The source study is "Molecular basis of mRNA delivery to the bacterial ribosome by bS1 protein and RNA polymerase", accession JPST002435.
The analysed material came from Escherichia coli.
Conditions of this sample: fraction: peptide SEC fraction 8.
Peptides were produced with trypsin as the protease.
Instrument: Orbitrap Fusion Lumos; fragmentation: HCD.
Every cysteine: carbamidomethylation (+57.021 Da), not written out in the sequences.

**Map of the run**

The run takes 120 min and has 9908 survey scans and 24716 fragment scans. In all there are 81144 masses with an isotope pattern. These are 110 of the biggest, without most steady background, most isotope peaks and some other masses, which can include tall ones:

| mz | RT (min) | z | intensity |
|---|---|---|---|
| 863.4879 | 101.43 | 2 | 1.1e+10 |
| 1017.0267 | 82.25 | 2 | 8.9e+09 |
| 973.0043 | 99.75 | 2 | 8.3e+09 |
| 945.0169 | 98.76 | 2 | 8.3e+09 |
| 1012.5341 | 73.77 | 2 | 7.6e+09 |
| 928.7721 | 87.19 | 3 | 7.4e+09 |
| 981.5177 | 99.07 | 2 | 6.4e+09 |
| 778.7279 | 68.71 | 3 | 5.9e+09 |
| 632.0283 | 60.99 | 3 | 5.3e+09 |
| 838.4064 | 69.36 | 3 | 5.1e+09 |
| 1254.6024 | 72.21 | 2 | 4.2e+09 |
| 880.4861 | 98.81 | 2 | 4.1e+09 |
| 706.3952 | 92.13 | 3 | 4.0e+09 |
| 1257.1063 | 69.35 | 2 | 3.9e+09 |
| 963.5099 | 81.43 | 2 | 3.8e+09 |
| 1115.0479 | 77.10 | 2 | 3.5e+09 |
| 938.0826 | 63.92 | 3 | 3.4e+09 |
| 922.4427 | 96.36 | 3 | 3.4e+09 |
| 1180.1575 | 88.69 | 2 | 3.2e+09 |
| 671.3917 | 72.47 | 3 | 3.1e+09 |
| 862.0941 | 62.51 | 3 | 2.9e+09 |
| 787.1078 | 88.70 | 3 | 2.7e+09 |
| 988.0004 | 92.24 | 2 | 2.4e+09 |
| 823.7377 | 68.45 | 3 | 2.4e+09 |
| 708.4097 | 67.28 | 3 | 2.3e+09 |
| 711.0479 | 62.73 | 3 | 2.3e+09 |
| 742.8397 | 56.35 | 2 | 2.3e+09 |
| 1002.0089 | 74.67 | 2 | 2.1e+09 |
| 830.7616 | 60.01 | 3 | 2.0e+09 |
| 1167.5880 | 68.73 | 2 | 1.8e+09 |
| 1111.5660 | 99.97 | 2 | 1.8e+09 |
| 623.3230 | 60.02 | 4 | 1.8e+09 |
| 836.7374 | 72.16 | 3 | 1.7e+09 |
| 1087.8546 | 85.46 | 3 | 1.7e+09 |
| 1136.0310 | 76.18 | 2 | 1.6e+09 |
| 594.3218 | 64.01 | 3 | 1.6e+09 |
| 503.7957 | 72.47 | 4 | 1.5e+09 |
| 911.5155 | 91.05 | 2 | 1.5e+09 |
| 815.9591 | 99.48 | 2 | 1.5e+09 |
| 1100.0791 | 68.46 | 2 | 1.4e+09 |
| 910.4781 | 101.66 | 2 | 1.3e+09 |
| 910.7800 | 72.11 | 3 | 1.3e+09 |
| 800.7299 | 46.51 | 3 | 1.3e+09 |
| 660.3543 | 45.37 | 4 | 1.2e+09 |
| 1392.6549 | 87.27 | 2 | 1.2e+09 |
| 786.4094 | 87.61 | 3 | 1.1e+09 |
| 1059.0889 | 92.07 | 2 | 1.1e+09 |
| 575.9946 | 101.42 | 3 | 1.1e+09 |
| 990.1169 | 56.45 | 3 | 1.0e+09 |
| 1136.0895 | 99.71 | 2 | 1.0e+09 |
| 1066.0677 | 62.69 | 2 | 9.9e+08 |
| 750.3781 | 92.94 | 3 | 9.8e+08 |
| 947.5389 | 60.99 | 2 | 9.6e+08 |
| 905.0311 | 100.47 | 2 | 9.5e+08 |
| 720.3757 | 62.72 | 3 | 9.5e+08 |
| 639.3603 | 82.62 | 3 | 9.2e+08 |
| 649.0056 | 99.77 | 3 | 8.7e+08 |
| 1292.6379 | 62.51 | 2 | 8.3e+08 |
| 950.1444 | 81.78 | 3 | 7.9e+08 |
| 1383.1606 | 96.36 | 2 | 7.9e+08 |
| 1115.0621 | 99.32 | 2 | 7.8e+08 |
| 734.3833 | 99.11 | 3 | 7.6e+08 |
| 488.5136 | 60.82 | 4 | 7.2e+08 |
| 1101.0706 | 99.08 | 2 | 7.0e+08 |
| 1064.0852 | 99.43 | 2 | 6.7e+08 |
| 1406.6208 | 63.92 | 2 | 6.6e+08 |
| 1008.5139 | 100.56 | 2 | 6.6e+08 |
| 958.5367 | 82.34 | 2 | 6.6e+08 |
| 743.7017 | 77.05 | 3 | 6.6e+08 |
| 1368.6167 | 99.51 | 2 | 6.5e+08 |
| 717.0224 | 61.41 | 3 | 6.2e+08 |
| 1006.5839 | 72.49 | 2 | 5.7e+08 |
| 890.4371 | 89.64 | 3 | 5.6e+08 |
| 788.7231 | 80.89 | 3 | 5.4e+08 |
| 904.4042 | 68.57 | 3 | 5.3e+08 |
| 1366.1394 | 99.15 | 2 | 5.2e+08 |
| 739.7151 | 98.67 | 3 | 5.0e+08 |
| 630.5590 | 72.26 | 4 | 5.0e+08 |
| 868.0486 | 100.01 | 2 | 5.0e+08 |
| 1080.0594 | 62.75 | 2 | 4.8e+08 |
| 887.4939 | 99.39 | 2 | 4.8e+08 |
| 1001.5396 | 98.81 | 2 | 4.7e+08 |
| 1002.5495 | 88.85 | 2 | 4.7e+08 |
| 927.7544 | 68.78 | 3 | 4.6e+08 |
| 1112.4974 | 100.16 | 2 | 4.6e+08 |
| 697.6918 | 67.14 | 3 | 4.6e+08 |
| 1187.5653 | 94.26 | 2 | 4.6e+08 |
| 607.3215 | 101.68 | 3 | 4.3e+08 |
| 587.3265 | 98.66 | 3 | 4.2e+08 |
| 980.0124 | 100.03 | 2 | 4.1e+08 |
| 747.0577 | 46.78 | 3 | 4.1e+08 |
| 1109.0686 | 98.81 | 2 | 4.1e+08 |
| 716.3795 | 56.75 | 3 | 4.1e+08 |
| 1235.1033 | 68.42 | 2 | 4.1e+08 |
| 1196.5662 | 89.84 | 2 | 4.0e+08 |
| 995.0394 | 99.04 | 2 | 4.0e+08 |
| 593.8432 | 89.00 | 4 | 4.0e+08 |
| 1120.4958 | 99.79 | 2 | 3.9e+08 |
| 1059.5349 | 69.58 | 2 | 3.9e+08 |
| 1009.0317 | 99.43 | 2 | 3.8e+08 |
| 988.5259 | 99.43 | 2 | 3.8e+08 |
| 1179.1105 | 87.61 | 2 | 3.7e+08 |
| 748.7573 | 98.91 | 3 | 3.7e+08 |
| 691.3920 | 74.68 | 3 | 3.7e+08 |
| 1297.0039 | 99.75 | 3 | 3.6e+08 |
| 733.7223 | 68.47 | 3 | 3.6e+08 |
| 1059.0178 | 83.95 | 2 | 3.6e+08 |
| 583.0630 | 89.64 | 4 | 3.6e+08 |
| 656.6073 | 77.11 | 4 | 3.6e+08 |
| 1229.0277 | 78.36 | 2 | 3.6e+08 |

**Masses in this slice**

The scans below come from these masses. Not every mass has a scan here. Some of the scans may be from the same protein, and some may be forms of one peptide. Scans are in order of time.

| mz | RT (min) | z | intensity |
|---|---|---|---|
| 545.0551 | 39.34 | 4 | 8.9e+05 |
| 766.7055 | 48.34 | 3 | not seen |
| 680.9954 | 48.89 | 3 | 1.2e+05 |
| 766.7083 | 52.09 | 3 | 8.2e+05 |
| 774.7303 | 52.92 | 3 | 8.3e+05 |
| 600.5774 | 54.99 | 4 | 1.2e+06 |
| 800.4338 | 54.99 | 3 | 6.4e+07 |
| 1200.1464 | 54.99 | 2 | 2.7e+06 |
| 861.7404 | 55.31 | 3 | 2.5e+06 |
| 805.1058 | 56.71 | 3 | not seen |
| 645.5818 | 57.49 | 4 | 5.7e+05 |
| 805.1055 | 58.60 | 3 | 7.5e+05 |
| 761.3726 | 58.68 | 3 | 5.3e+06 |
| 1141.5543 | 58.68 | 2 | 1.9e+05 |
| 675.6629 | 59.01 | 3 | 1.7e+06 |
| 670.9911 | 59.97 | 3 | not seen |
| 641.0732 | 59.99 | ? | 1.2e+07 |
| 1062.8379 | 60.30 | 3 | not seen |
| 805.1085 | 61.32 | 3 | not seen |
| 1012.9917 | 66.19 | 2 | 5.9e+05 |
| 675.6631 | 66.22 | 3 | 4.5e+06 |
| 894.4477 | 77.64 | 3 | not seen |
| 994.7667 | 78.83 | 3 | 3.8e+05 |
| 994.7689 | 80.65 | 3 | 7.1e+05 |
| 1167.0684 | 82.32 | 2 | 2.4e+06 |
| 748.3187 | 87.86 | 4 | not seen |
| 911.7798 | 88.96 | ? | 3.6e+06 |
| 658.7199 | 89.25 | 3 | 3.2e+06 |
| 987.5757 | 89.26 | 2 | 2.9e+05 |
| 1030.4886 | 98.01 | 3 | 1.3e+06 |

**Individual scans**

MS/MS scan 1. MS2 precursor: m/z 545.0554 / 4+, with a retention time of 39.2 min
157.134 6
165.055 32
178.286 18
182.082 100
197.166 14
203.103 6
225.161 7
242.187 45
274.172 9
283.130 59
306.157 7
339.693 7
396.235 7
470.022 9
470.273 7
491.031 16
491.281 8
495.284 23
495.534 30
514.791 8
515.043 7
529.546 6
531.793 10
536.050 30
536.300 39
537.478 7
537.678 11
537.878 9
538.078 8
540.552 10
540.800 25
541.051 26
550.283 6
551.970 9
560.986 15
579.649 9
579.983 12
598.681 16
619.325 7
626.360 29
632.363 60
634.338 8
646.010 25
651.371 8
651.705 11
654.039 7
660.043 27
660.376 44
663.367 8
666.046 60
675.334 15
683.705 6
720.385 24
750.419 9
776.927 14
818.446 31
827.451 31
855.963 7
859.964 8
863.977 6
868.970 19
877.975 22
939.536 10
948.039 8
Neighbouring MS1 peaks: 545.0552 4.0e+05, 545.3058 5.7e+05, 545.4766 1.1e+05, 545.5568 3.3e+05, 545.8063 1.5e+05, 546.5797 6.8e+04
Call: KIPAHMIIIASHRPDITTY
Posterior probability: 99%
Alternative assignments: none in contention
Fragment matches: 182.082 y1+, 203.103 int TT, 225.161 b2-NH3+, 242.187 b2+, 274.172 b5++, 283.130 y2+, 306.157 int PAH, 339.693 b6++, 396.235 b7++, 540.552 p-H2O++++, 540.800 p-NH3++++, 541.051 p-NH3++++ isotope, 550.283 int PAHMI, 560.986 b15+++, 598.681 b16+++, 632.363 b17+++, 646.010 y17+++, 663.367 int PAHMII, 666.046 b18+++, 683.705 y18+++, 750.419 y13++, 939.536 b17-NH3++, 948.039 b17++

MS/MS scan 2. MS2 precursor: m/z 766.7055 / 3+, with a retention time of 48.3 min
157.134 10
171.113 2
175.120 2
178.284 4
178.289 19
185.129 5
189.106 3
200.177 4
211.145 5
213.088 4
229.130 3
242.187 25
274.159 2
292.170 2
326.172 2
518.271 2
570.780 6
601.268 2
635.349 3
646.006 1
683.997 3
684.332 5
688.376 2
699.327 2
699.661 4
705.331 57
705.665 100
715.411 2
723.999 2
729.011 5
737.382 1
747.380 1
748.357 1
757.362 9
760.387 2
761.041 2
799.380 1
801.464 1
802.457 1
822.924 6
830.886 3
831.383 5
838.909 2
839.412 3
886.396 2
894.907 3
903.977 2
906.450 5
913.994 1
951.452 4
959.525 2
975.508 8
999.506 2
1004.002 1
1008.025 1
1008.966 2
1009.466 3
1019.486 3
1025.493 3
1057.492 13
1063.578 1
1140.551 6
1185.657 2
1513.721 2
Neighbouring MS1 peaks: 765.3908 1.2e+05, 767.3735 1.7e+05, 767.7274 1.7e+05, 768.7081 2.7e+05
Call: IAPDLQM[+15.9949]PFEPSHENMANLK
Posterior probability: 90%
Alternative assignments: none in contention
Fragment matches: 157.134 a2+, 185.129 b2+, 242.187 y2-H2O+, 570.780 y10++, 705.331 y18+++, 705.665 y18+++ isotope, 729.011 y19+++, 748.357 y13-H2O++, 757.362 y13++, 830.886 y14++, 886.396 y15-NH3++, 894.907 y15++, 951.452 y16++, 1008.966 y17++, 1009.466 y17++ isotope, 1025.493 y9-H2O+, 1057.492 y18++, 1140.551 y10+, 1513.721 y13+

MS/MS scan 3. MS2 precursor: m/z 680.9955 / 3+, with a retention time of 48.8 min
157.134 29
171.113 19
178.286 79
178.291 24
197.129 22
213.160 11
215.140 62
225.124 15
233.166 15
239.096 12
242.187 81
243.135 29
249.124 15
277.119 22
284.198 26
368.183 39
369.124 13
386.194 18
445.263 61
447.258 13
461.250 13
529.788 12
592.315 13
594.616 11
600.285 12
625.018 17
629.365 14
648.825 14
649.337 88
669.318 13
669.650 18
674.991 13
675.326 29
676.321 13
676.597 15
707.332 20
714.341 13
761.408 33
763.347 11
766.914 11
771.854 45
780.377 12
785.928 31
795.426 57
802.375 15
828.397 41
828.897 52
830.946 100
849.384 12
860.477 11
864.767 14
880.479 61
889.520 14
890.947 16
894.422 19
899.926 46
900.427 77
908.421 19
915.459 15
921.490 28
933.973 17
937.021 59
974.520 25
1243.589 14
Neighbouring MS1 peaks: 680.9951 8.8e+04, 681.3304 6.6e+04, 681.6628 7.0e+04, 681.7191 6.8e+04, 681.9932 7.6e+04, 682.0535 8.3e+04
Call: EIE[+14.0157]LEDKFENMGAQM[+15.9949]VK
Posterior probability: 90%
Alternative assignments: none in contention
Fragment matches: 215.140 a2+, 225.124 b2-H2O+, 243.135 b2+, 368.183 b3-H2O+, 386.194 b3+, 592.315 y5+, 600.285 y15+++, 649.337 y6+, 674.991 p-H2O+++, 675.326 p-NH3+++, 707.332 y12++, 763.347 y7-NH3+, 771.854 y13++, 780.377 y7+, 828.397 y14++, 828.897 y14++ isotope, 894.422 y8+, 899.926 y15++, 900.427 y15++ isotope, 1243.589 b10-H2O+

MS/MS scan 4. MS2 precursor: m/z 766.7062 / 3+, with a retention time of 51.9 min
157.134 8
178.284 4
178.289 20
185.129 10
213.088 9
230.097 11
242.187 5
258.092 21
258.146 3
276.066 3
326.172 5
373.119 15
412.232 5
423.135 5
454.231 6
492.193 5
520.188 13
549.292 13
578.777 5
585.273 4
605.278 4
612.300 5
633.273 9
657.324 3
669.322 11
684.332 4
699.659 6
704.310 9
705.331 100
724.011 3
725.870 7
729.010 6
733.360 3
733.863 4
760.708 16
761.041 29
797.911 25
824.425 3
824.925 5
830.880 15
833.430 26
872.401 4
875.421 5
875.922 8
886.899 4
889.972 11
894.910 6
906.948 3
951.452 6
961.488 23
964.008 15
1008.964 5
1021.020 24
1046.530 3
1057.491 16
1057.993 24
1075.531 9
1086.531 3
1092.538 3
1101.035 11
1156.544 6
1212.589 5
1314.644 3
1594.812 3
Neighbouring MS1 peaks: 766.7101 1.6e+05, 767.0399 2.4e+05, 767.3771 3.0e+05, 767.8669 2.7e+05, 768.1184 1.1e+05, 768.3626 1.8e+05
The same precursor as scan 2, but 4 min later. A modification may sit on another residue here, which would move the fragments between the two sites. Recurring here: scan 2's b2+, y14++, y15++, y16++, y17++, y18++, y18+++ and y19+++.
Call: IAPDLQMPFEPSHENM[+15.9949]ANLK
Posterior probability: 90%
Alternative assignments: none in contention
Fragment matches: 157.134 a2+, 185.129 b2+, 242.187 y2-H2O+, 578.777 y10++, 705.331 y18+++, 729.010 y19+++, 760.708 p-H2O+++, 761.041 p-H2O+++ isotope, 830.880 y14++, 894.910 y15++, 951.452 y16++, 1008.964 y17++, 1057.491 y18++, 1057.993 y18++ isotope, 1156.544 y10+

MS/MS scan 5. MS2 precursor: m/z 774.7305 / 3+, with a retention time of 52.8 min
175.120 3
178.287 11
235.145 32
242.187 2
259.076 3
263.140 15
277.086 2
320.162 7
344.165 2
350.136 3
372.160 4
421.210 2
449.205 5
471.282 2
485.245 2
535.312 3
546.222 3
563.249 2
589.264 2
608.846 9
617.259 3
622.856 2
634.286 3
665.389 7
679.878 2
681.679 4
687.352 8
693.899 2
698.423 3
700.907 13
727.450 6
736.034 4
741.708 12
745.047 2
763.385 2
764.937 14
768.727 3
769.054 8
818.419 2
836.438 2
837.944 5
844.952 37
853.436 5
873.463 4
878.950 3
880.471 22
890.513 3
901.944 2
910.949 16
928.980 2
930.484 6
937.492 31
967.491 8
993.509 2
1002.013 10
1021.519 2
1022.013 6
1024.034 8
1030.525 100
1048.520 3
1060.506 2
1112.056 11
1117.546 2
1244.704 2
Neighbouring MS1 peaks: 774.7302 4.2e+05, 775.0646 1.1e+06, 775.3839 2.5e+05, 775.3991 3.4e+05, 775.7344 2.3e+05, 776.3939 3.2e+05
Call: VYGENACQALFQSRPE[+14.0157]AIVR
Posterior probability: 80%
Alternative assignments: none in contention
Fragment matches: 175.120 y1+, 235.145 a2+, 263.140 b2+, 320.162 b3+, 350.136 int YGE, 421.210 a4+, 449.205 b4+, 471.282 y8++, 535.312 y9++, 546.222 b5-NH3+, 563.249 b5+, 608.846 y10++, 617.259 b6-NH3+, 634.286 b6+, 665.389 y11++, 687.352 y18+++, 698.423 y6+, 700.907 y12++, 741.708 y19+++, 764.937 y13++, 768.727 p-H2O+++, 769.054 p-NH3+++, 836.438 y14-NH3++, 844.952 y14++, 880.471 y15++, 928.980 y16-NH3++, 937.492 y16++, 993.509 y17-NH3++, 1002.013 y17++, 1021.519 y18-H2O++, 1022.013 y18-NH3++, 1030.525 y18++, 1112.056 y19++

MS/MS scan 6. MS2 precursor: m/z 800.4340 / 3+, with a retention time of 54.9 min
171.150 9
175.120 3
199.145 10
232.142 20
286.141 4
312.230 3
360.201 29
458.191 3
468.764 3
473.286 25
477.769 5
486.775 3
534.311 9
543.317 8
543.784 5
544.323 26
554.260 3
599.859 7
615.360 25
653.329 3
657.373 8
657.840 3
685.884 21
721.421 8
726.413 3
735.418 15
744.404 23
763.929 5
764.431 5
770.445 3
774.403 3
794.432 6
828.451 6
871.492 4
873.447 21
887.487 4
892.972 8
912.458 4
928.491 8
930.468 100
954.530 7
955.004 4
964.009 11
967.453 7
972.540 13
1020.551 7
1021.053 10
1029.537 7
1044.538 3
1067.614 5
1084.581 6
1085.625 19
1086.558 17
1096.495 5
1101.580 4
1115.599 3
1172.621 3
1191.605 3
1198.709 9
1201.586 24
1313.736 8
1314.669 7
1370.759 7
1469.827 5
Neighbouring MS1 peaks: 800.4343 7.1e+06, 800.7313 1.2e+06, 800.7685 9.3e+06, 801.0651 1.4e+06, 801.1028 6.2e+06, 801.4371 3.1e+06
Call: VVINKDTTTIIDGVGEEAAIQGR
Posterior probability: 99%
Alternative assignments: none in contention
Fragment matches: 171.150 a2+, 175.120 y1+, 199.145 b2+, 232.142 y2+, 286.141 int IDG, 312.230 b3+, 360.201 y3+, 473.286 y4+, 477.769 b9-H2O++, 486.775 b9++, 534.311 b10-H2O++, 543.317 b10++, 543.784 y11++, 544.323 y5+, 599.859 b11++, 615.360 y6+, 657.373 b12++, 657.840 y13++, 685.884 b13++, 726.413 b14-H2O++, 735.418 b14++, 744.404 y7+, 763.929 b15++, 764.431 b15++ isotope, 770.445 b7+, 794.432 p-H2O+++, 828.451 b16++, 871.492 b8+, 873.447 y8+, 892.972 b17++, 912.458 y9-H2O+, 928.491 b18++, 930.468 y9+, 954.530 b9-H2O+, 955.004 b19-H2O++, 964.009 b19++, 972.540 b9+, 1020.551 b20++, 1021.053 b20++ isotope, 1029.537 y10+, 1044.538 y20++, 1067.614 b10-H2O+, 1084.581 b21++, 1085.625 b10+, 1086.558 y11+, 1198.709 b11+, 1201.586 y12+, 1313.736 b12+, 1314.669 y13+, 1370.759 b13+, 1469.827 b14+
Looks chimeric with: KATIVNAGSSDFLEGEQVEYSR (3+, m/z 800.73): 554.260 y4+, 653.329 y5+, 967.453 y8+, 1096.495 y9+, 1191.605 b12+

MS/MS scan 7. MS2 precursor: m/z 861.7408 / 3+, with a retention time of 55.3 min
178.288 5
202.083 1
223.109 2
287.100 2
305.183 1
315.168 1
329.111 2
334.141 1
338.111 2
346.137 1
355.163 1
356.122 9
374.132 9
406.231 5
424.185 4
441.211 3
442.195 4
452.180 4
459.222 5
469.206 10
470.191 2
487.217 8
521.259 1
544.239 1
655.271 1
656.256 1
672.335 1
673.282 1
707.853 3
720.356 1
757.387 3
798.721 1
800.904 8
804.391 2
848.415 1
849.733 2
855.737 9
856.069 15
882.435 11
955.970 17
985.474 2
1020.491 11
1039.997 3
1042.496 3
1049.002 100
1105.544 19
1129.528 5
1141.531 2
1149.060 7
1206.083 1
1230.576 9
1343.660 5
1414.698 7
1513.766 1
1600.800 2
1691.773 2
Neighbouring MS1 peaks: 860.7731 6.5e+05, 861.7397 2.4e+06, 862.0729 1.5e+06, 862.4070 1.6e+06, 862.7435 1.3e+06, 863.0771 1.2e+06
Call: GDNSIGEFYSVALTSGHQQADTGTK
Posterior probability: 99%
Alternative assignments: none in contention
Fragment matches: 202.083 int NS, 287.100 b3+, 305.183 y3+, 315.168 int NSI, 334.141 int GEF, 346.137 a4+, 356.122 b4-H2O+, 374.132 b4+, 406.231 y4+, 459.222 a5+, 469.206 b5-H2O+, 470.191 b5-NH3+, 487.217 b5+, 521.259 y5+, 544.239 b6+, 655.271 b7-H2O+, 656.256 b7-NH3+, 672.335 y13++, 673.282 b7+, 707.853 y14++, 720.356 y7+, 757.387 y15++, 800.904 y16++, 804.391 y23+++, 848.415 y8+, 855.737 p-H2O+++, 856.069 p-NH3+++, 882.435 y17++, 955.970 y18++, 985.474 y9+, 1020.491 y19++, 1039.997 y20-H2O++, 1042.496 y10+, 1049.002 y20++, 1105.544 y21++, 1129.528 y11+, 1149.060 y22++, 1206.083 y23++, 1230.576 y12+, 1343.660 y13+, 1414.698 y14+, 1513.766 y15+, 1600.800 y16+

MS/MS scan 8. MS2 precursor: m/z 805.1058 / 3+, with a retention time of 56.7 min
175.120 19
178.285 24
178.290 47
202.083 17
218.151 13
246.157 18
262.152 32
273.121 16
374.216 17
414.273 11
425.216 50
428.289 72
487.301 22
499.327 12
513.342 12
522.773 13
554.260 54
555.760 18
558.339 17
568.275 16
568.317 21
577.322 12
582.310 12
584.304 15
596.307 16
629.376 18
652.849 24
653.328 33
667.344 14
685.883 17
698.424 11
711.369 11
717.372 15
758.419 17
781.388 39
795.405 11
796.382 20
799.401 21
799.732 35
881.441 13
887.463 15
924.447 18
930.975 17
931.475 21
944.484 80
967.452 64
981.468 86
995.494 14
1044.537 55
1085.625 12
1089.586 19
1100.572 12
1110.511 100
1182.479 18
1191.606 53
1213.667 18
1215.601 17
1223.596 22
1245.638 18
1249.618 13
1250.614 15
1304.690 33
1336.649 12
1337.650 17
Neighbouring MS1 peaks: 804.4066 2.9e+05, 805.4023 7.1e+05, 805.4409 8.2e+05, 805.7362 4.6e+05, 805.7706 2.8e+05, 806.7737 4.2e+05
Against scan 6, this peptide measures about 14.02 Da heavier. Recurring here: scan 6's b10+ and b13++. Shifted by that mass: scan 6's y2+ to 246.157, y3+ to 374.216, y4+ to 487.301, y5+ to 558.339, y6+ to 629.376.
Call: VVINKDTTTIIDGVGEEAAIQGR[+14.0157]
Posterior probability: 75%
Alternative assignments: none in contention
Fragment matches: 246.157 y2+, 374.216 y3+, 487.301 y4+, 558.339 y5+, 629.376 y6+, 685.883 b13++, 758.419 y7+, 887.463 y8+, 944.484 y9+, 1085.625 b10+, 1100.572 y11+, 1215.601 y12+

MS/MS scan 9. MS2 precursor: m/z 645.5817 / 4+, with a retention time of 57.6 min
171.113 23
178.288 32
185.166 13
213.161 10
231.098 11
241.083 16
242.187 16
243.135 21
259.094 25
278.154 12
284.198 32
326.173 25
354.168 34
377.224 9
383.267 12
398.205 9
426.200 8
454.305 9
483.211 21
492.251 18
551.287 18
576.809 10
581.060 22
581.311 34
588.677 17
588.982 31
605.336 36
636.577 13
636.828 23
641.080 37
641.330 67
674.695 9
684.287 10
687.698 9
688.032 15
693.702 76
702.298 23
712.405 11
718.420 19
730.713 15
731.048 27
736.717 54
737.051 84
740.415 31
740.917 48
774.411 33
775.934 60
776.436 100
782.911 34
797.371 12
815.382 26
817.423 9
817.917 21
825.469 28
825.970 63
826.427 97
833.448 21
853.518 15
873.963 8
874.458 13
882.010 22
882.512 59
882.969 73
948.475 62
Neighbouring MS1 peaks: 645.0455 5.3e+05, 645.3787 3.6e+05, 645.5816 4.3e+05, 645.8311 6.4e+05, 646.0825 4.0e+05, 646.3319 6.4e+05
Call: none found

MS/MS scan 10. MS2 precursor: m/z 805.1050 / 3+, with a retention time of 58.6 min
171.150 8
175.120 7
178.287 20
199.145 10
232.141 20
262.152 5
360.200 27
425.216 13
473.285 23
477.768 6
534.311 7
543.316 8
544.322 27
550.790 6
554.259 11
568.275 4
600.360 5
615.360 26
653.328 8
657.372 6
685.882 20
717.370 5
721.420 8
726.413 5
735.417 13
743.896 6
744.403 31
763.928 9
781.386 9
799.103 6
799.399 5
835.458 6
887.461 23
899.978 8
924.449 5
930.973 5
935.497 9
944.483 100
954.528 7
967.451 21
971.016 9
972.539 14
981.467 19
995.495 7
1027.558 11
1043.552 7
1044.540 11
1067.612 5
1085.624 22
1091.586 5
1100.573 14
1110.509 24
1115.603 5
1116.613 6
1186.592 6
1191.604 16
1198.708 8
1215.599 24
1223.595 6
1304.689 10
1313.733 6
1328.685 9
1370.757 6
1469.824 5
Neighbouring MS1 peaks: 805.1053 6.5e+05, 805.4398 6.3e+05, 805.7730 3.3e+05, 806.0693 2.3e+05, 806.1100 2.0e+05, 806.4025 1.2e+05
Against scan 6, this peptide measures about 14.01 Da heavier. The peaks in common include scan 6's b15++, y1+, y2+, y3+, y4+, y5+, y6+ and y7+. Moved by the same mass, divided by the ion's charge: scan 6's b16++ to 835.458, b17++ to 899.978, b18++ to 935.497, b19++ to 971.016, b20++ to 1027.558.
Call: VVINKDTTTIIDGVGE[+14.0157]EAAIQGR
Posterior probability: 90%
Alternative assignments: none in contention
Fragment matches: 171.150 a2+, 175.120 y1+, 199.145 b2+, 232.141 y2+, 360.200 y3+, 473.285 y4+, 477.768 b9-H2O++, 534.311 b10-H2O++, 543.316 b10++, 544.322 y5+, 550.790 y11++, 615.360 y6+, 657.372 b12++, 685.882 b13++, 726.413 b14-H2O++, 735.417 b14++, 744.403 y7+, 763.928 b15++, 799.103 p-H2O+++, 835.458 b16++, 887.461 y8+, 899.978 b17++, 935.497 b18++, 944.483 y9+, 954.528 b9-H2O+, 971.016 b19++, 972.539 b9+, 1027.558 b20++, 1043.552 y10+, 1067.612 b10-H2O+, 1085.624 b10+, 1091.586 b21++, 1100.573 y11+, 1198.708 b11+, 1215.599 y12+, 1313.733 b12+, 1328.685 y13+, 1370.757 b13+, 1469.824 b14+

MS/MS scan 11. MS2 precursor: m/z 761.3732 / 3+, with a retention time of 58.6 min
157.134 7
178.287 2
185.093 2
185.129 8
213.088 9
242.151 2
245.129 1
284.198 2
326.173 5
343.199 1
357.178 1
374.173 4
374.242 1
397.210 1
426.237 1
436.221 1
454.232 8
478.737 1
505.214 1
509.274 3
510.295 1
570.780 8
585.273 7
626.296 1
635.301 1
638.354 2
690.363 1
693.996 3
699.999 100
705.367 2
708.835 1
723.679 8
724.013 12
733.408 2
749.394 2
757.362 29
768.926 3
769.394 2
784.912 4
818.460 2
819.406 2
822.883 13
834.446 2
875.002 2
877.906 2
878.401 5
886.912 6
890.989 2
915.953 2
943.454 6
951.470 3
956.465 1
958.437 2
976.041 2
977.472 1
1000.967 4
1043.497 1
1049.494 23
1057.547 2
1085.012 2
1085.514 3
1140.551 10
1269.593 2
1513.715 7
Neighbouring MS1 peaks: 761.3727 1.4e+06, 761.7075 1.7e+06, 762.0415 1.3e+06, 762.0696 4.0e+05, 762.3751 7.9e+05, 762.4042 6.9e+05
Relative to scan 2, this peptide measures about 16.00 Da lighter. Recurring here: that scan's b2+, y10+, y10++, y13+ and y13++. Moved by the same mass, divided by the ion's charge: scan 2's y14++ to 822.883, y15++ to 886.912, y16++ to 943.454, y17++ to 1000.967, y18++ to 1049.494.
Call: IAPDLQMPFEPSHENMANLK
Posterior probability: 99%
Alternative assignments: none in contention
Fragment matches: 157.134 a2+, 185.093 int PS, 185.129 b2+, 213.088 int PD, 242.151 int LQ, 245.129 int PF, 326.173 int PDL, 357.178 int DLQ, 374.173 int PFE, 374.242 y3+, 397.210 b4+, 454.232 int PDLQ, 478.737 y8++, 505.214 int MPFE, 510.295 b5+, 570.780 y10++, 585.273 int PDLQM, 626.296 y11-H2O++, 635.301 y11++, 638.354 b6+, 690.363 y6+, 699.999 y18+++, 708.835 y12++, 723.679 y19+++, 724.013 y19+++ isotope, 757.362 y13++, 769.394 b7+, 819.406 y7+, 822.883 y14++, 877.906 y15-H2O++, 878.401 y15-NH3++, 886.912 y15++, 943.454 y16++, 956.465 y8+, 1000.967 y17++, 1043.497 y9+, 1049.494 y18++, 1085.012 y19++, 1085.514 y19++ isotope, 1140.551 y10+, 1269.593 y11+, 1513.715 y13+

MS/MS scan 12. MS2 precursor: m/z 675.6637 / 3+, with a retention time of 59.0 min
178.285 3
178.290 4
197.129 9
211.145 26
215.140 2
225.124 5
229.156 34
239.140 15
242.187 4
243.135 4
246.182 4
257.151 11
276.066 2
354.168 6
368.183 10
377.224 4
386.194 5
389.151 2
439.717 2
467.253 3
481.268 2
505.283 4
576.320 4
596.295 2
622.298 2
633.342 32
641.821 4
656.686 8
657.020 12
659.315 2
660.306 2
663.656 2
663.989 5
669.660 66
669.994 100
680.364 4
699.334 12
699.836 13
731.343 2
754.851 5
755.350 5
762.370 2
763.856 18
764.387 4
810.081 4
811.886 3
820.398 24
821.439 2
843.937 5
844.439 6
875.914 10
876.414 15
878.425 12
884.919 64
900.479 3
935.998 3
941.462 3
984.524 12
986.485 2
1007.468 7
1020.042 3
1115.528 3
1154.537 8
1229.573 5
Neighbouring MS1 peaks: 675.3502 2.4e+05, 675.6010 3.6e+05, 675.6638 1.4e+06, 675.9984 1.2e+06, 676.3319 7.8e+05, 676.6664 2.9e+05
Compared with scan 3, this peptide measures about 16.00 Da lighter. Recurring here: scan 3's b3+. Shifted by that mass, divided by the ion's charge: that scan's y5+ to 576.320, y6+ to 633.342, y7+ to 764.387, y8+ to 878.425, y12++ to 699.334.
Call: E[+14.0157]IELEDKFENMGAQMVK
Posterior probability: 90%
Alternative assignments: none in contention
Fragment matches: 215.140 int IE-CO, 225.124 int IE-H2O, 229.156 a2+, 239.140 b2-H2O+, 243.135 int IE, 246.182 y2+, 257.151 b2+, 368.183 b3-H2O+, 377.224 y3+, 386.194 b3+, 439.717 y8++, 481.268 b4-H2O+, 505.283 y4+, 576.320 y5+, 622.298 b10-H2O++, 633.342 y6+, 641.821 y11++, 669.660 p-H2O+++, 669.994 p-NH3+++, 699.334 y12++, 699.836 y12++ isotope, 754.851 y13-H2O++, 755.350 y13-H2O++ isotope, 763.856 y13++, 764.387 y7+, 811.886 y14-NH3++, 820.398 y14++, 875.914 y15-H2O++, 876.414 y15-NH3++, 878.425 y8+, 884.919 y15++, 941.462 y16++, 1007.468 y9+, 1154.537 y10+

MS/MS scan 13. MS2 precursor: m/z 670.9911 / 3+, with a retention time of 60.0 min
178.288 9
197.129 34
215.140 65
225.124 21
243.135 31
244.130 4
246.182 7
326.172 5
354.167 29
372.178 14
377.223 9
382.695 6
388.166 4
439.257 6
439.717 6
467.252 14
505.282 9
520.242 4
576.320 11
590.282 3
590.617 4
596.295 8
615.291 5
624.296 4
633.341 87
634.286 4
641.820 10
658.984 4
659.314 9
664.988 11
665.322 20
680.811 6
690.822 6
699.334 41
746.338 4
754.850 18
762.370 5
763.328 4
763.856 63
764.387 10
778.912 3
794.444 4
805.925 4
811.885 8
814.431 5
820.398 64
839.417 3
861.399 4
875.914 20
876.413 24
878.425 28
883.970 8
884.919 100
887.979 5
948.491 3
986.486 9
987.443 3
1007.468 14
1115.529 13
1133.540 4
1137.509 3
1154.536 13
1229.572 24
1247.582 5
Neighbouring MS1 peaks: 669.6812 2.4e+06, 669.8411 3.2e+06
Relative to scan 12, the neutral mass is about 14.02 Da lighter. Shared peaks include scan 12's y8++, y9+, y10+, y11++, y12++, y13++, y14++ and y15++. Moved by the same mass: that scan's b2+ to 243.135, b3+ to 372.178.
Call: EIELEDKFENMGAQMVK
Posterior probability: 99%
Alternative assignments: none in contention
Fragment matches: 215.140 a2+, 225.124 b2-H2O+, 243.135 b2+, 244.130 int DK, 246.182 y2+, 354.167 b3-H2O+, 372.178 b3+, 377.223 y3+, 382.695 y7++, 388.166 int MGAQ, 439.717 y8++, 467.252 b4-H2O+, 505.282 y4+, 520.242 int EDKF, 576.320 y5+, 590.282 y15+++, 590.617 y15+++ isotope, 596.295 b5-H2O+, 615.291 b10-H2O++, 624.296 b10++, 633.341 y6+, 641.820 y11++, 664.988 p-H2O+++, 665.322 p-NH3+++, 680.811 b11-H2O++, 690.822 y12-NH3++, 699.334 y12++, 754.850 y13-H2O++, 763.856 y13++, 764.387 y7+, 811.885 y14-NH3++, 820.398 y14++, 839.417 b7-H2O+, 861.399 y8-NH3+, 875.914 y15-H2O++, 876.413 y15-NH3++, 878.425 y8+, 884.919 y15++, 986.486 b8-H2O+, 1007.468 y9+, 1115.529 b9-H2O+, 1133.540 b9+, 1137.509 y10-NH3+, 1154.536 y10+, 1229.572 b10-H2O+, 1247.582 b10+

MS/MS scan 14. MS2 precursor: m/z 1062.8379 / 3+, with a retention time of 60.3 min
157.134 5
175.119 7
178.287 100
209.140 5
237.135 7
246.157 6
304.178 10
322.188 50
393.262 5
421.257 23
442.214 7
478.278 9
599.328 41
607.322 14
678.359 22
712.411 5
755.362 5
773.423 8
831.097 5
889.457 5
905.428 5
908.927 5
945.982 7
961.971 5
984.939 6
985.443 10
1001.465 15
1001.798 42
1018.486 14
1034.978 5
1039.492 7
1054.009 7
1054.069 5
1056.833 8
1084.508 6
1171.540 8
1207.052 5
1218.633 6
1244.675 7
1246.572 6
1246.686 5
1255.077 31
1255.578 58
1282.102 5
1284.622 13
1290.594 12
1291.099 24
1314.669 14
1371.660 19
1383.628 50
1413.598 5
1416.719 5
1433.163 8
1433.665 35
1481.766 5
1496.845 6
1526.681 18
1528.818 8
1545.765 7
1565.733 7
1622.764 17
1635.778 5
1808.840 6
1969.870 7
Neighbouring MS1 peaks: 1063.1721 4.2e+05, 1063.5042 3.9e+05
Call: ALHVGEAPNMVVCWGGHSINENEYLYAR
Posterior probability: 99%
Alternative assignments: none in contention
Fragment matches: 157.134 a2+, 175.119 y1+, 209.140 int HV-CO, 237.135 int HV, 246.157 y2+, 304.178 b3-H2O+, 322.188 b3+, 393.262 a4+, 421.257 b4+, 442.214 int PNMV, 478.278 b5+, 607.322 b6+, 678.359 b7+, 889.457 b9+, 984.939 y16++, 985.443 y16++ isotope, 1001.465 y26+++, 1001.798 y26+++ isotope, 1039.492 y8-H2O+, 1056.833 p-H2O+++, 1171.540 y9+, 1218.633 b12+, 1246.572 y21-NH3++, 1255.077 y21++, 1255.578 y21++ isotope, 1284.622 y10+, 1290.594 y22++, 1291.099 y22++ isotope, 1371.660 y11+, 1383.628 y24++, 1433.163 y25++, 1565.733 y13+, 1622.764 y14+, 1808.840 y15+

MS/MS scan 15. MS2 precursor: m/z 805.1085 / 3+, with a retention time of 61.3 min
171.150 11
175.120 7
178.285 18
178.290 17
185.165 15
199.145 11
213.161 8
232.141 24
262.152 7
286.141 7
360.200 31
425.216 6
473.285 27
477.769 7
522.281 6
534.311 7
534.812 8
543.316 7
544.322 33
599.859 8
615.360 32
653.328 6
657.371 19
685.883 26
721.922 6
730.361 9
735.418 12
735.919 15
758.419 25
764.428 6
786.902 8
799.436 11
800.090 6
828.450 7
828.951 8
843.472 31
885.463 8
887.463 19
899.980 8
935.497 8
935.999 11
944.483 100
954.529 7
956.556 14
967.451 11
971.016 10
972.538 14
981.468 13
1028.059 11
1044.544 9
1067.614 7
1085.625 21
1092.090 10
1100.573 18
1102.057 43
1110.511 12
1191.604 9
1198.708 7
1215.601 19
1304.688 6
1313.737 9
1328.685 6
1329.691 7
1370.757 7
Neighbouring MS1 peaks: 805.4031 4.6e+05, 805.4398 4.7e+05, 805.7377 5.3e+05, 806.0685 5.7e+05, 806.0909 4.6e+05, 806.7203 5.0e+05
Same precursor as scan 10, but 3 min later. A modification may sit on another residue here, which would move the fragments between the two sites. Recurring here: scan 10's y4+, y5+, y6+, y8+, y9+, y11+, y12+ and y13+.
Call: VVINKDTTTIIDGVGEE[+14.0157]AAIQGR
Posterior probability: 90%
Alternative assignments: none in contention
Fragment matches: 171.150 a2+, 175.120 y1+, 185.165 int VI-CO, 199.145 b2+, 213.161 int VI, 232.141 y2+, 286.141 int IDG, 360.200 y3+, 473.285 y4+, 477.769 b9-H2O++, 522.281 y10++, 534.311 b10-H2O++, 534.812 b10-H2O++ isotope, 543.316 b10++, 544.322 y5+, 599.859 b11++, 615.360 y6+, 657.371 b12++, 685.883 b13++, 735.418 b14++, 735.919 b14++ isotope, 758.419 y7+, 799.436 p-NH3+++, 828.450 b16++, 828.951 b16++ isotope, 887.463 y8+, 899.980 b17++, 935.497 b18++, 935.999 b18++ isotope, 944.483 y9+, 954.529 b9-H2O+, 971.016 b19++, 972.538 b9+, 1067.614 b10-H2O+, 1085.625 b10+, 1100.573 y11+, 1198.708 b11+, 1215.601 y12+, 1313.737 b12+, 1328.685 y13+, 1329.691 y13+ isotope, 1370.757 b13+

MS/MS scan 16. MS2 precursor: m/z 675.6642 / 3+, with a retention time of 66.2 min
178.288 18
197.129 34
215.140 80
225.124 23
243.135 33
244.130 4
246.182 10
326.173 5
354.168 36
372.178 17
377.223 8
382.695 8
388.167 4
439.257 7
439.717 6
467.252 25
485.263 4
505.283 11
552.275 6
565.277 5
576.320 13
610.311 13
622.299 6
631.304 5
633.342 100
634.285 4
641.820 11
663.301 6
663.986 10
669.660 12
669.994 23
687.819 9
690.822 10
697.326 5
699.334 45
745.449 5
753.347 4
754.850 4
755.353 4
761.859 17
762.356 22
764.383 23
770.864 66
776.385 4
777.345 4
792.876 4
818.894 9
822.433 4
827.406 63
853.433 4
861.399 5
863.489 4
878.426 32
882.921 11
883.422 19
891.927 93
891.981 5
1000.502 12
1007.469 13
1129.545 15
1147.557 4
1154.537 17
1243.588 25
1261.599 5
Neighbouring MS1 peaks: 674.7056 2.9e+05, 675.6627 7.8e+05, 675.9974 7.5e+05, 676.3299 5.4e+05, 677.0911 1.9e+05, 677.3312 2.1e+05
The same precursor as scan 12, but 7 min later. A modification may sit on another residue here, which would move the fragments between the two sites. Shared peaks include that scan's y6+, y7+, y8+, y8++, y9+, y10+, y11++ and y12++.
Call: EIELE[+14.0157]DKFENMGAQMVK
Posterior probability: 90%
Alternative assignments: none in contention
Fragment matches: 215.140 a2+, 225.124 b2-H2O+, 243.135 b2+, 244.130 int DK, 246.182 y2+, 354.168 b3-H2O+, 372.178 b3+, 377.223 y3+, 382.695 y7++, 388.167 int MGAQ, 439.717 y8++, 467.252 b4-H2O+, 485.263 b4+, 505.283 y4+, 565.277 b9-H2O++, 576.320 y5+, 610.311 b5-H2O+, 622.299 b10-H2O++, 631.304 b10++, 633.342 y6+, 641.820 y11++, 669.660 p-H2O+++, 669.994 p-NH3+++, 687.819 b11-H2O++, 690.822 y12-NH3++, 699.334 y12++, 761.859 y13-H2O++, 762.356 y13-NH3++, 764.383 y7+, 770.864 y13++, 818.894 y14-NH3++, 827.406 y14++, 853.433 b7-H2O+, 861.399 y8-NH3+, 878.426 y8+, 882.921 y15-H2O++, 883.422 y15-NH3++, 891.927 y15++, 1000.502 b8-H2O+, 1007.469 y9+, 1129.545 b9-H2O+, 1147.557 b9+, 1154.537 y10+, 1243.588 b10-H2O+, 1261.599 b10+

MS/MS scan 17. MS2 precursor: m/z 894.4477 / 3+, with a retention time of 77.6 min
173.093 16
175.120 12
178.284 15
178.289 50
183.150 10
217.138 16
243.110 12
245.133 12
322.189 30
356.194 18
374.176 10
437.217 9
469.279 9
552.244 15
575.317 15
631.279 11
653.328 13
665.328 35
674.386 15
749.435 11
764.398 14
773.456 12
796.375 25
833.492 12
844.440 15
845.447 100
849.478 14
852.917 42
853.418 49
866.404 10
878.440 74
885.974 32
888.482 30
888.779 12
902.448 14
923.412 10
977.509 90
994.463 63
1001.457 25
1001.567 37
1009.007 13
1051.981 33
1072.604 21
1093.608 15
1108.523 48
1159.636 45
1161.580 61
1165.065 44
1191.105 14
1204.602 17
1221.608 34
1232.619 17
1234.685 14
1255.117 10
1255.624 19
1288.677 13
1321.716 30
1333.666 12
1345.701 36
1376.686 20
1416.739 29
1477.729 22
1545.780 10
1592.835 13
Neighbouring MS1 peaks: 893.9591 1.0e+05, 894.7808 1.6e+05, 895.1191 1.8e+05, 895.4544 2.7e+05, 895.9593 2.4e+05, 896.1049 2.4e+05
Call: TAEGGAE[+14.0157]HVQPITGDNIVNVLDDFR
Posterior probability: 40%
Alternative assignments: TAE[+14.0157]GGAEHVQPITGDNIVNVLDDFR [40%]
Fragment matches for the first candidate: 173.093 b2+, 175.120 y1+, 322.189 y2+, 437.217 y3+, 552.244 y4+, 653.328 b13++, 665.328 y5+, 764.398 y6+, 796.375 b16++, 844.440 y15++, 852.917 b17++, 853.418 b17++ isotope, 866.404 b9+, 878.440 y7+, 888.779 p-NH3+++, 902.448 b18++, 977.509 y8+, 994.463 b10+, 1009.007 b20++, 1204.602 b12+, 1255.117 y23++, 1255.624 y23++ isotope, 1376.686 y12+, 1477.729 y13+

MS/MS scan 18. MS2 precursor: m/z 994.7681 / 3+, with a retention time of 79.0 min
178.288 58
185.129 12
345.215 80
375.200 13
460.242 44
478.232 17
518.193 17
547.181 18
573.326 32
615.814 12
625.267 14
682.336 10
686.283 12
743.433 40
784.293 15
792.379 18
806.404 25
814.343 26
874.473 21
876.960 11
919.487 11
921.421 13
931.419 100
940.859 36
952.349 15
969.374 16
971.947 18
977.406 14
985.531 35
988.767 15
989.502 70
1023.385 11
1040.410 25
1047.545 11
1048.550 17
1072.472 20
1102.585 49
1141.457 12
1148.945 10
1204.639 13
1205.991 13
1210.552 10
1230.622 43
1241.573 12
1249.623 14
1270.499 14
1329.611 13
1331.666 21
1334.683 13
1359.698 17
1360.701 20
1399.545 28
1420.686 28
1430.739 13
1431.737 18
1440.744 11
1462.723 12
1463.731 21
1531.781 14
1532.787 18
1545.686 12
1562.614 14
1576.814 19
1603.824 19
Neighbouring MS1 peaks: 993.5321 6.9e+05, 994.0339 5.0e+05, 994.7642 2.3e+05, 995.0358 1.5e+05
Call: GGDGNYGYNAATEEYGNM[+15.9949]IDMGILDPTK
Posterior probability: 99%
Alternative assignments: none in contention
Fragment matches: 345.215 y3+, 460.242 y4+, 547.181 b6-NH3+, 573.326 y5+, 682.336 y12++, 743.433 y7+, 784.293 b8+, 792.379 y14++, 874.473 y8+, 921.421 y16++, 952.349 b10-NH3+, 969.374 b10+, 971.947 y17++, 988.767 p-H2O+++, 989.502 y9+, 1023.385 b11-NH3+, 1040.410 b11+, 1102.585 y10+, 1141.457 b12+, 1249.623 y11+, 1270.499 b13+, 1399.545 b14+, 1420.686 y13+, 1562.614 b15+

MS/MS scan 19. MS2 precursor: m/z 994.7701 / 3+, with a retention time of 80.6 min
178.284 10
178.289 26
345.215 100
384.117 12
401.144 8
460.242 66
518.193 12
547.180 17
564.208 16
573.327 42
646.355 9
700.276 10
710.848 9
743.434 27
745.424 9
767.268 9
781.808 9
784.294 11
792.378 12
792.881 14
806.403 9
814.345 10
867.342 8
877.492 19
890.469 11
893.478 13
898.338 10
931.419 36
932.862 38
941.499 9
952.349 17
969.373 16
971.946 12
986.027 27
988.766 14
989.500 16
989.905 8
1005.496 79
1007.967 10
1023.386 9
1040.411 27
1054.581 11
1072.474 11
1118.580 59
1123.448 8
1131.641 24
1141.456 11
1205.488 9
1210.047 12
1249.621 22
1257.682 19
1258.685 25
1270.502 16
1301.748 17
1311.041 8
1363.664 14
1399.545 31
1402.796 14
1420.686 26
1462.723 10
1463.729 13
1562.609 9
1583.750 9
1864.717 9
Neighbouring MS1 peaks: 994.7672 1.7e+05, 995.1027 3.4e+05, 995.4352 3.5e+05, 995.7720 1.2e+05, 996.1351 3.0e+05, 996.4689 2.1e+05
The same precursor as scan 18, but 2 min later. A modification may sit on another residue here, which would move the fragments between the two sites. The peaks in common include that scan's y3+, y4+, y5+, y7+, y11+, y13+, y14++ and y17++.
Call: GGDGNYGYNAATEEYGNMIDM[+15.9949]GILDPTK
Posterior probability: 99%
Alternative assignments: none in contention
Fragment matches: 345.215 y3+, 384.117 b5-NH3+, 401.144 b5+, 460.242 y4+, 547.180 b6-NH3+, 564.208 b6+, 573.327 y5+, 710.848 y13++, 743.434 y7+, 767.268 b8-NH3+, 784.294 b8+, 792.378 y14++, 792.881 y14++ isotope, 890.469 y8+, 898.338 b9+, 941.499 y9-CH4SO+, 952.349 b10-NH3+, 969.373 b10+, 971.946 y17++, 988.766 p-H2O+++, 1005.496 y9+, 1023.386 b11-NH3+, 1040.411 b11+, 1054.581 y10-CH4SO+, 1118.580 y10+, 1123.448 b12-H2O+, 1141.456 b12+, 1210.047 y22++, 1249.621 y11+, 1270.502 b13+, 1363.664 y12+, 1399.545 b14+, 1420.686 y13+, 1562.609 b15+, 1583.750 y14+, 1864.717 b18+

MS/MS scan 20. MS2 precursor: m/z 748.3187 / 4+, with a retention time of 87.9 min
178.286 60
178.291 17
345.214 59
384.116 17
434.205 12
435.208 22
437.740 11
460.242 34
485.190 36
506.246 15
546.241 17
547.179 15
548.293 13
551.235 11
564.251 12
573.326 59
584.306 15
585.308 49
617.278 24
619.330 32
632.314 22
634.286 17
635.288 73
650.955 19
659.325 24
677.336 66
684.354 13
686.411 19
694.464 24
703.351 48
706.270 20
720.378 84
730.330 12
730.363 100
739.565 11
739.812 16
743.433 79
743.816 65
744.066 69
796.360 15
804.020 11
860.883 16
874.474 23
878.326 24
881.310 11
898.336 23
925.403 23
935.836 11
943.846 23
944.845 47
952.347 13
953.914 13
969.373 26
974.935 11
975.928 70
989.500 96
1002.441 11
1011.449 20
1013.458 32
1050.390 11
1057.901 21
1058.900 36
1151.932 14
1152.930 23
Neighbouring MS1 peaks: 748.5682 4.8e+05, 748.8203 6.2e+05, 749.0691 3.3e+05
Call: GGDGNYGYNAATEEYGNMIDMGILDPTK and an aluminium ion in place of three protons (+23.958 Da), position not fixed by the fragments
Posterior probability: 40%
Alternative assignments: none in contention
Fragment matches: 345.214 y3+, 384.116 b5-NH3+, 437.740 y8++, 460.242 y4+, 547.179 b6-NH3+, 573.326 y5+, 686.411 y6+, 743.433 y7+, 743.816 p-H2O++++, 744.066 p-NH3++++, 796.360 y14++, 860.883 y15++, 874.474 y8+, 881.310 b9-NH3+, 898.336 b9+, 925.403 y16++, 952.347 b10-NH3+, 969.373 b10+, 975.928 y17++, 1002.441 y18-H2O++, 1011.449 y18++, 1013.458 y9+

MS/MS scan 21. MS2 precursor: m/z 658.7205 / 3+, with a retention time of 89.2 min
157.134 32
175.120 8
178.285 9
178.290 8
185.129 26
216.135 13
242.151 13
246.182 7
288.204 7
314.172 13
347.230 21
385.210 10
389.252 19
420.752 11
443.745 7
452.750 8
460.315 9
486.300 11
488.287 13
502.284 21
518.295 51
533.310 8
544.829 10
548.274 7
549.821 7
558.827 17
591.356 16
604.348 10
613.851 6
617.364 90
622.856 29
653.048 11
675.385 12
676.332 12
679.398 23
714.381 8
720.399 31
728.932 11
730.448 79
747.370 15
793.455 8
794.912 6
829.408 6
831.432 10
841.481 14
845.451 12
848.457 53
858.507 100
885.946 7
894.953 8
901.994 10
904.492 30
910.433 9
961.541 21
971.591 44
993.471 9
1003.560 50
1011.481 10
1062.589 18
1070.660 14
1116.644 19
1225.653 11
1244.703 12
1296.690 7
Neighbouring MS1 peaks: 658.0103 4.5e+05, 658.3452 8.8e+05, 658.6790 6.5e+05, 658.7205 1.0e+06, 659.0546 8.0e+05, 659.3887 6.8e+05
Call: SKFGLAATQVLQLVETLR
Posterior probability: 99%
Alternative assignments: none in contention
Fragment matches: 157.134 int LA-CO, 175.120 y1+, 185.129 int LA, 216.135 b2+, 242.151 int LQ, 288.204 y2+, 389.252 y3+, 420.752 y7-H2O++, 443.745 b9-H2O++, 452.750 b9++, 486.300 y8++, 502.284 b10++, 518.295 y4+, 533.310 b5+, 549.821 b11-H2O++, 558.827 b11++, 591.356 y10-NH3++, 604.348 b6+, 613.851 b12-H2O++, 617.364 y5+, 622.856 b12++, 653.048 p-NH3+++, 675.385 b7+, 679.398 b13++, 728.932 b14++, 730.448 y6+, 793.455 b15++, 841.481 y7-NH3+, 858.507 y7+, 904.492 b9+, 971.591 y8+, 1003.560 b10+, 1070.660 y9+, 1116.644 b11+, 1244.703 b12+

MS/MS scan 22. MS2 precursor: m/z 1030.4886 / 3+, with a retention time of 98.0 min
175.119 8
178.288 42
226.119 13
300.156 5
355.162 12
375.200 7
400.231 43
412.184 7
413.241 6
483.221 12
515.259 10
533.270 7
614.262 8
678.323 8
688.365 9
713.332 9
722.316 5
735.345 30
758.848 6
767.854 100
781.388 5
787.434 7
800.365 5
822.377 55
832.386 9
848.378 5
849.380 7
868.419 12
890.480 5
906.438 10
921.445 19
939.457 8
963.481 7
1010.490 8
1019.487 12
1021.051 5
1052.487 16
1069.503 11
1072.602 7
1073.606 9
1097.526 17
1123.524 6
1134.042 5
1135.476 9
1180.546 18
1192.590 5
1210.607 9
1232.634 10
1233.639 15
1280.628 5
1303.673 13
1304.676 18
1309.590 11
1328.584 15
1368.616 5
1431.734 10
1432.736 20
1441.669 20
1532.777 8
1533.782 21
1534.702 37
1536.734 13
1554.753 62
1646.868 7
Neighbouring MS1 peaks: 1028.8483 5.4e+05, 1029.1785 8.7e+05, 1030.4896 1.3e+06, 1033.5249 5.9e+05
Call: WGSLYDALYGSDIIPQEGAMVSGYDPQR with an M+1 precursor
Posterior probability: 99%
Alternative assignments: none in contention
Fragment matches: 175.119 y1+, 226.119 int PQ, 300.156 int DAL, 355.162 int PQE, 400.231 y3+, 412.184 int PQEG, 483.221 int PQEGA, 515.259 y4+, 614.262 int PQEGAM, 678.323 y5+, 722.316 b6+, 735.345 y6+, 758.848 y14-H2O++, 767.854 y14++, 822.377 y7+, 906.438 b8+, 921.445 y8+, 1052.487 y9+, 1069.503 b9+, 1123.524 y10+, 1180.546 y11+, 1309.590 y12+, 1328.584 b12+, 1441.669 b13+, 1534.702 y14+, 1536.734 b14-H2O+, 1554.753 b14+

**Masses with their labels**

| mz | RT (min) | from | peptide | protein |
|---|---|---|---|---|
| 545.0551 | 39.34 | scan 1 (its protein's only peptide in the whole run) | KIPAHMIIIASHRPDITTY | uspF (rests on one peptide) |
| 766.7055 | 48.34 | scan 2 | IAPDLQM[+15.9949]PFEPSHENMANLK | ppnN |
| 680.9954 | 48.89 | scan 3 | EIE[+14.0157]LEDKFENMGAQM[+15.9949]VK | groEL |
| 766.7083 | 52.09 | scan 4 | IAPDLQMPFEPSHENM[+15.9949]ANLK | ppnN |
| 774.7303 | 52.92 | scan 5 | VYGENACQALFQSRPE[+14.0157]AIVR (uncertain) | yfiF, if the peptide is right |
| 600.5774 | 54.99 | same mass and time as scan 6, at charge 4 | VVINKDTTTIIDGVGEEAAIQGR | groEL |
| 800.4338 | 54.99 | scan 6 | VVINKDTTTIIDGVGEEAAIQGR | groEL |
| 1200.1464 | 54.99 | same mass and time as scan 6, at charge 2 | VVINKDTTTIIDGVGEEAAIQGR | groEL |
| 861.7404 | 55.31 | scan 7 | GDNSIGEFYSVALTSGHQQADTGTK | sufB |
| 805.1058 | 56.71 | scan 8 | VVINKDTTTIIDGVGEEAAIQGR[+14.0157] (uncertain) | groEL, if the peptide is right |
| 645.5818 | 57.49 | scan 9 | not assigned | - |
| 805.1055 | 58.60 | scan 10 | VVINKDTTTIIDGVGE[+14.0157]EAAIQGR | groEL |
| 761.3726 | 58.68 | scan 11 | IAPDLQMPFEPSHENMANLK | ppnN |
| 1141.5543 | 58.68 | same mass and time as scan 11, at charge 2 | IAPDLQMPFEPSHENMANLK | ppnN |
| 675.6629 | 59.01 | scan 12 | E[+14.0157]IELEDKFENMGAQMVK | groEL |
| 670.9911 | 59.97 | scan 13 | EIELEDKFENMGAQMVK | groEL |
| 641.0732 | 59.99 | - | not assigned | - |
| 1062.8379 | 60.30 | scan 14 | ALHVGEAPNMVVCWGGHSINENEYLYAR | ppnN |
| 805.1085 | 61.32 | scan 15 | VVINKDTTTIIDGVGEE[+14.0157]AAIQGR | groEL |
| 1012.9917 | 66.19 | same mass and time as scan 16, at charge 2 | EIELE[+14.0157]DKFENMGAQMVK | groEL |
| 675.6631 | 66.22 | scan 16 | EIELE[+14.0157]DKFENMGAQMVK | groEL |
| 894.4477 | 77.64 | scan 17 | TAEGGAE[+14.0157]HVQPITGDNIVNVLDDFR (site uncertain) | yfiF |
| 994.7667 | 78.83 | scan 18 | GGDGNYGYNAATEEYGNM[+15.9949]IDMGILDPTK | groEL |
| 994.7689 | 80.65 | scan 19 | GGDGNYGYNAATEEYGNMIDM[+15.9949]GILDPTK | groEL |
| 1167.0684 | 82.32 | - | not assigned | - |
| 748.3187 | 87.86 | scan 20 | GGDGNYGYNAATEEYGNMIDMGILDPTK and an aluminium ion in place of three protons (+23.958 Da), position not fixed by the fragments (only a guess) | groEL, if the peptide is right |
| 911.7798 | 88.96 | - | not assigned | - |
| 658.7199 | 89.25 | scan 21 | SKFGLAATQVLQLVETLR | speA |
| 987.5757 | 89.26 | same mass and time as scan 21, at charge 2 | SKFGLAATQVLQLVETLR | speA |
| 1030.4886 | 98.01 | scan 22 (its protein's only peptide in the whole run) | WGSLYDALYGSDIIPQEGAMVSGYDPQR with an M+1 precursor | glcB (rests on one peptide) |

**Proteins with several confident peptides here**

- Scans 2, 4, 11 and 14: 2 peptides of Pyrimidine/purine nucleotide 5'-monophosphate nucleosidase (ppnN, P0ADS0). These scans cover residues 141-168 and 355-374 of its 454 residues.
- Scans 3, 6, 10, 12, 13, 15, 16, 18 and 19: 3 peptides of Chaperonin GroEL (groEL, P0A6F7). These scans cover residues 59-75, 323-345 and 471-498 of its 548 residues. Scans 8 and 20 may belong here too.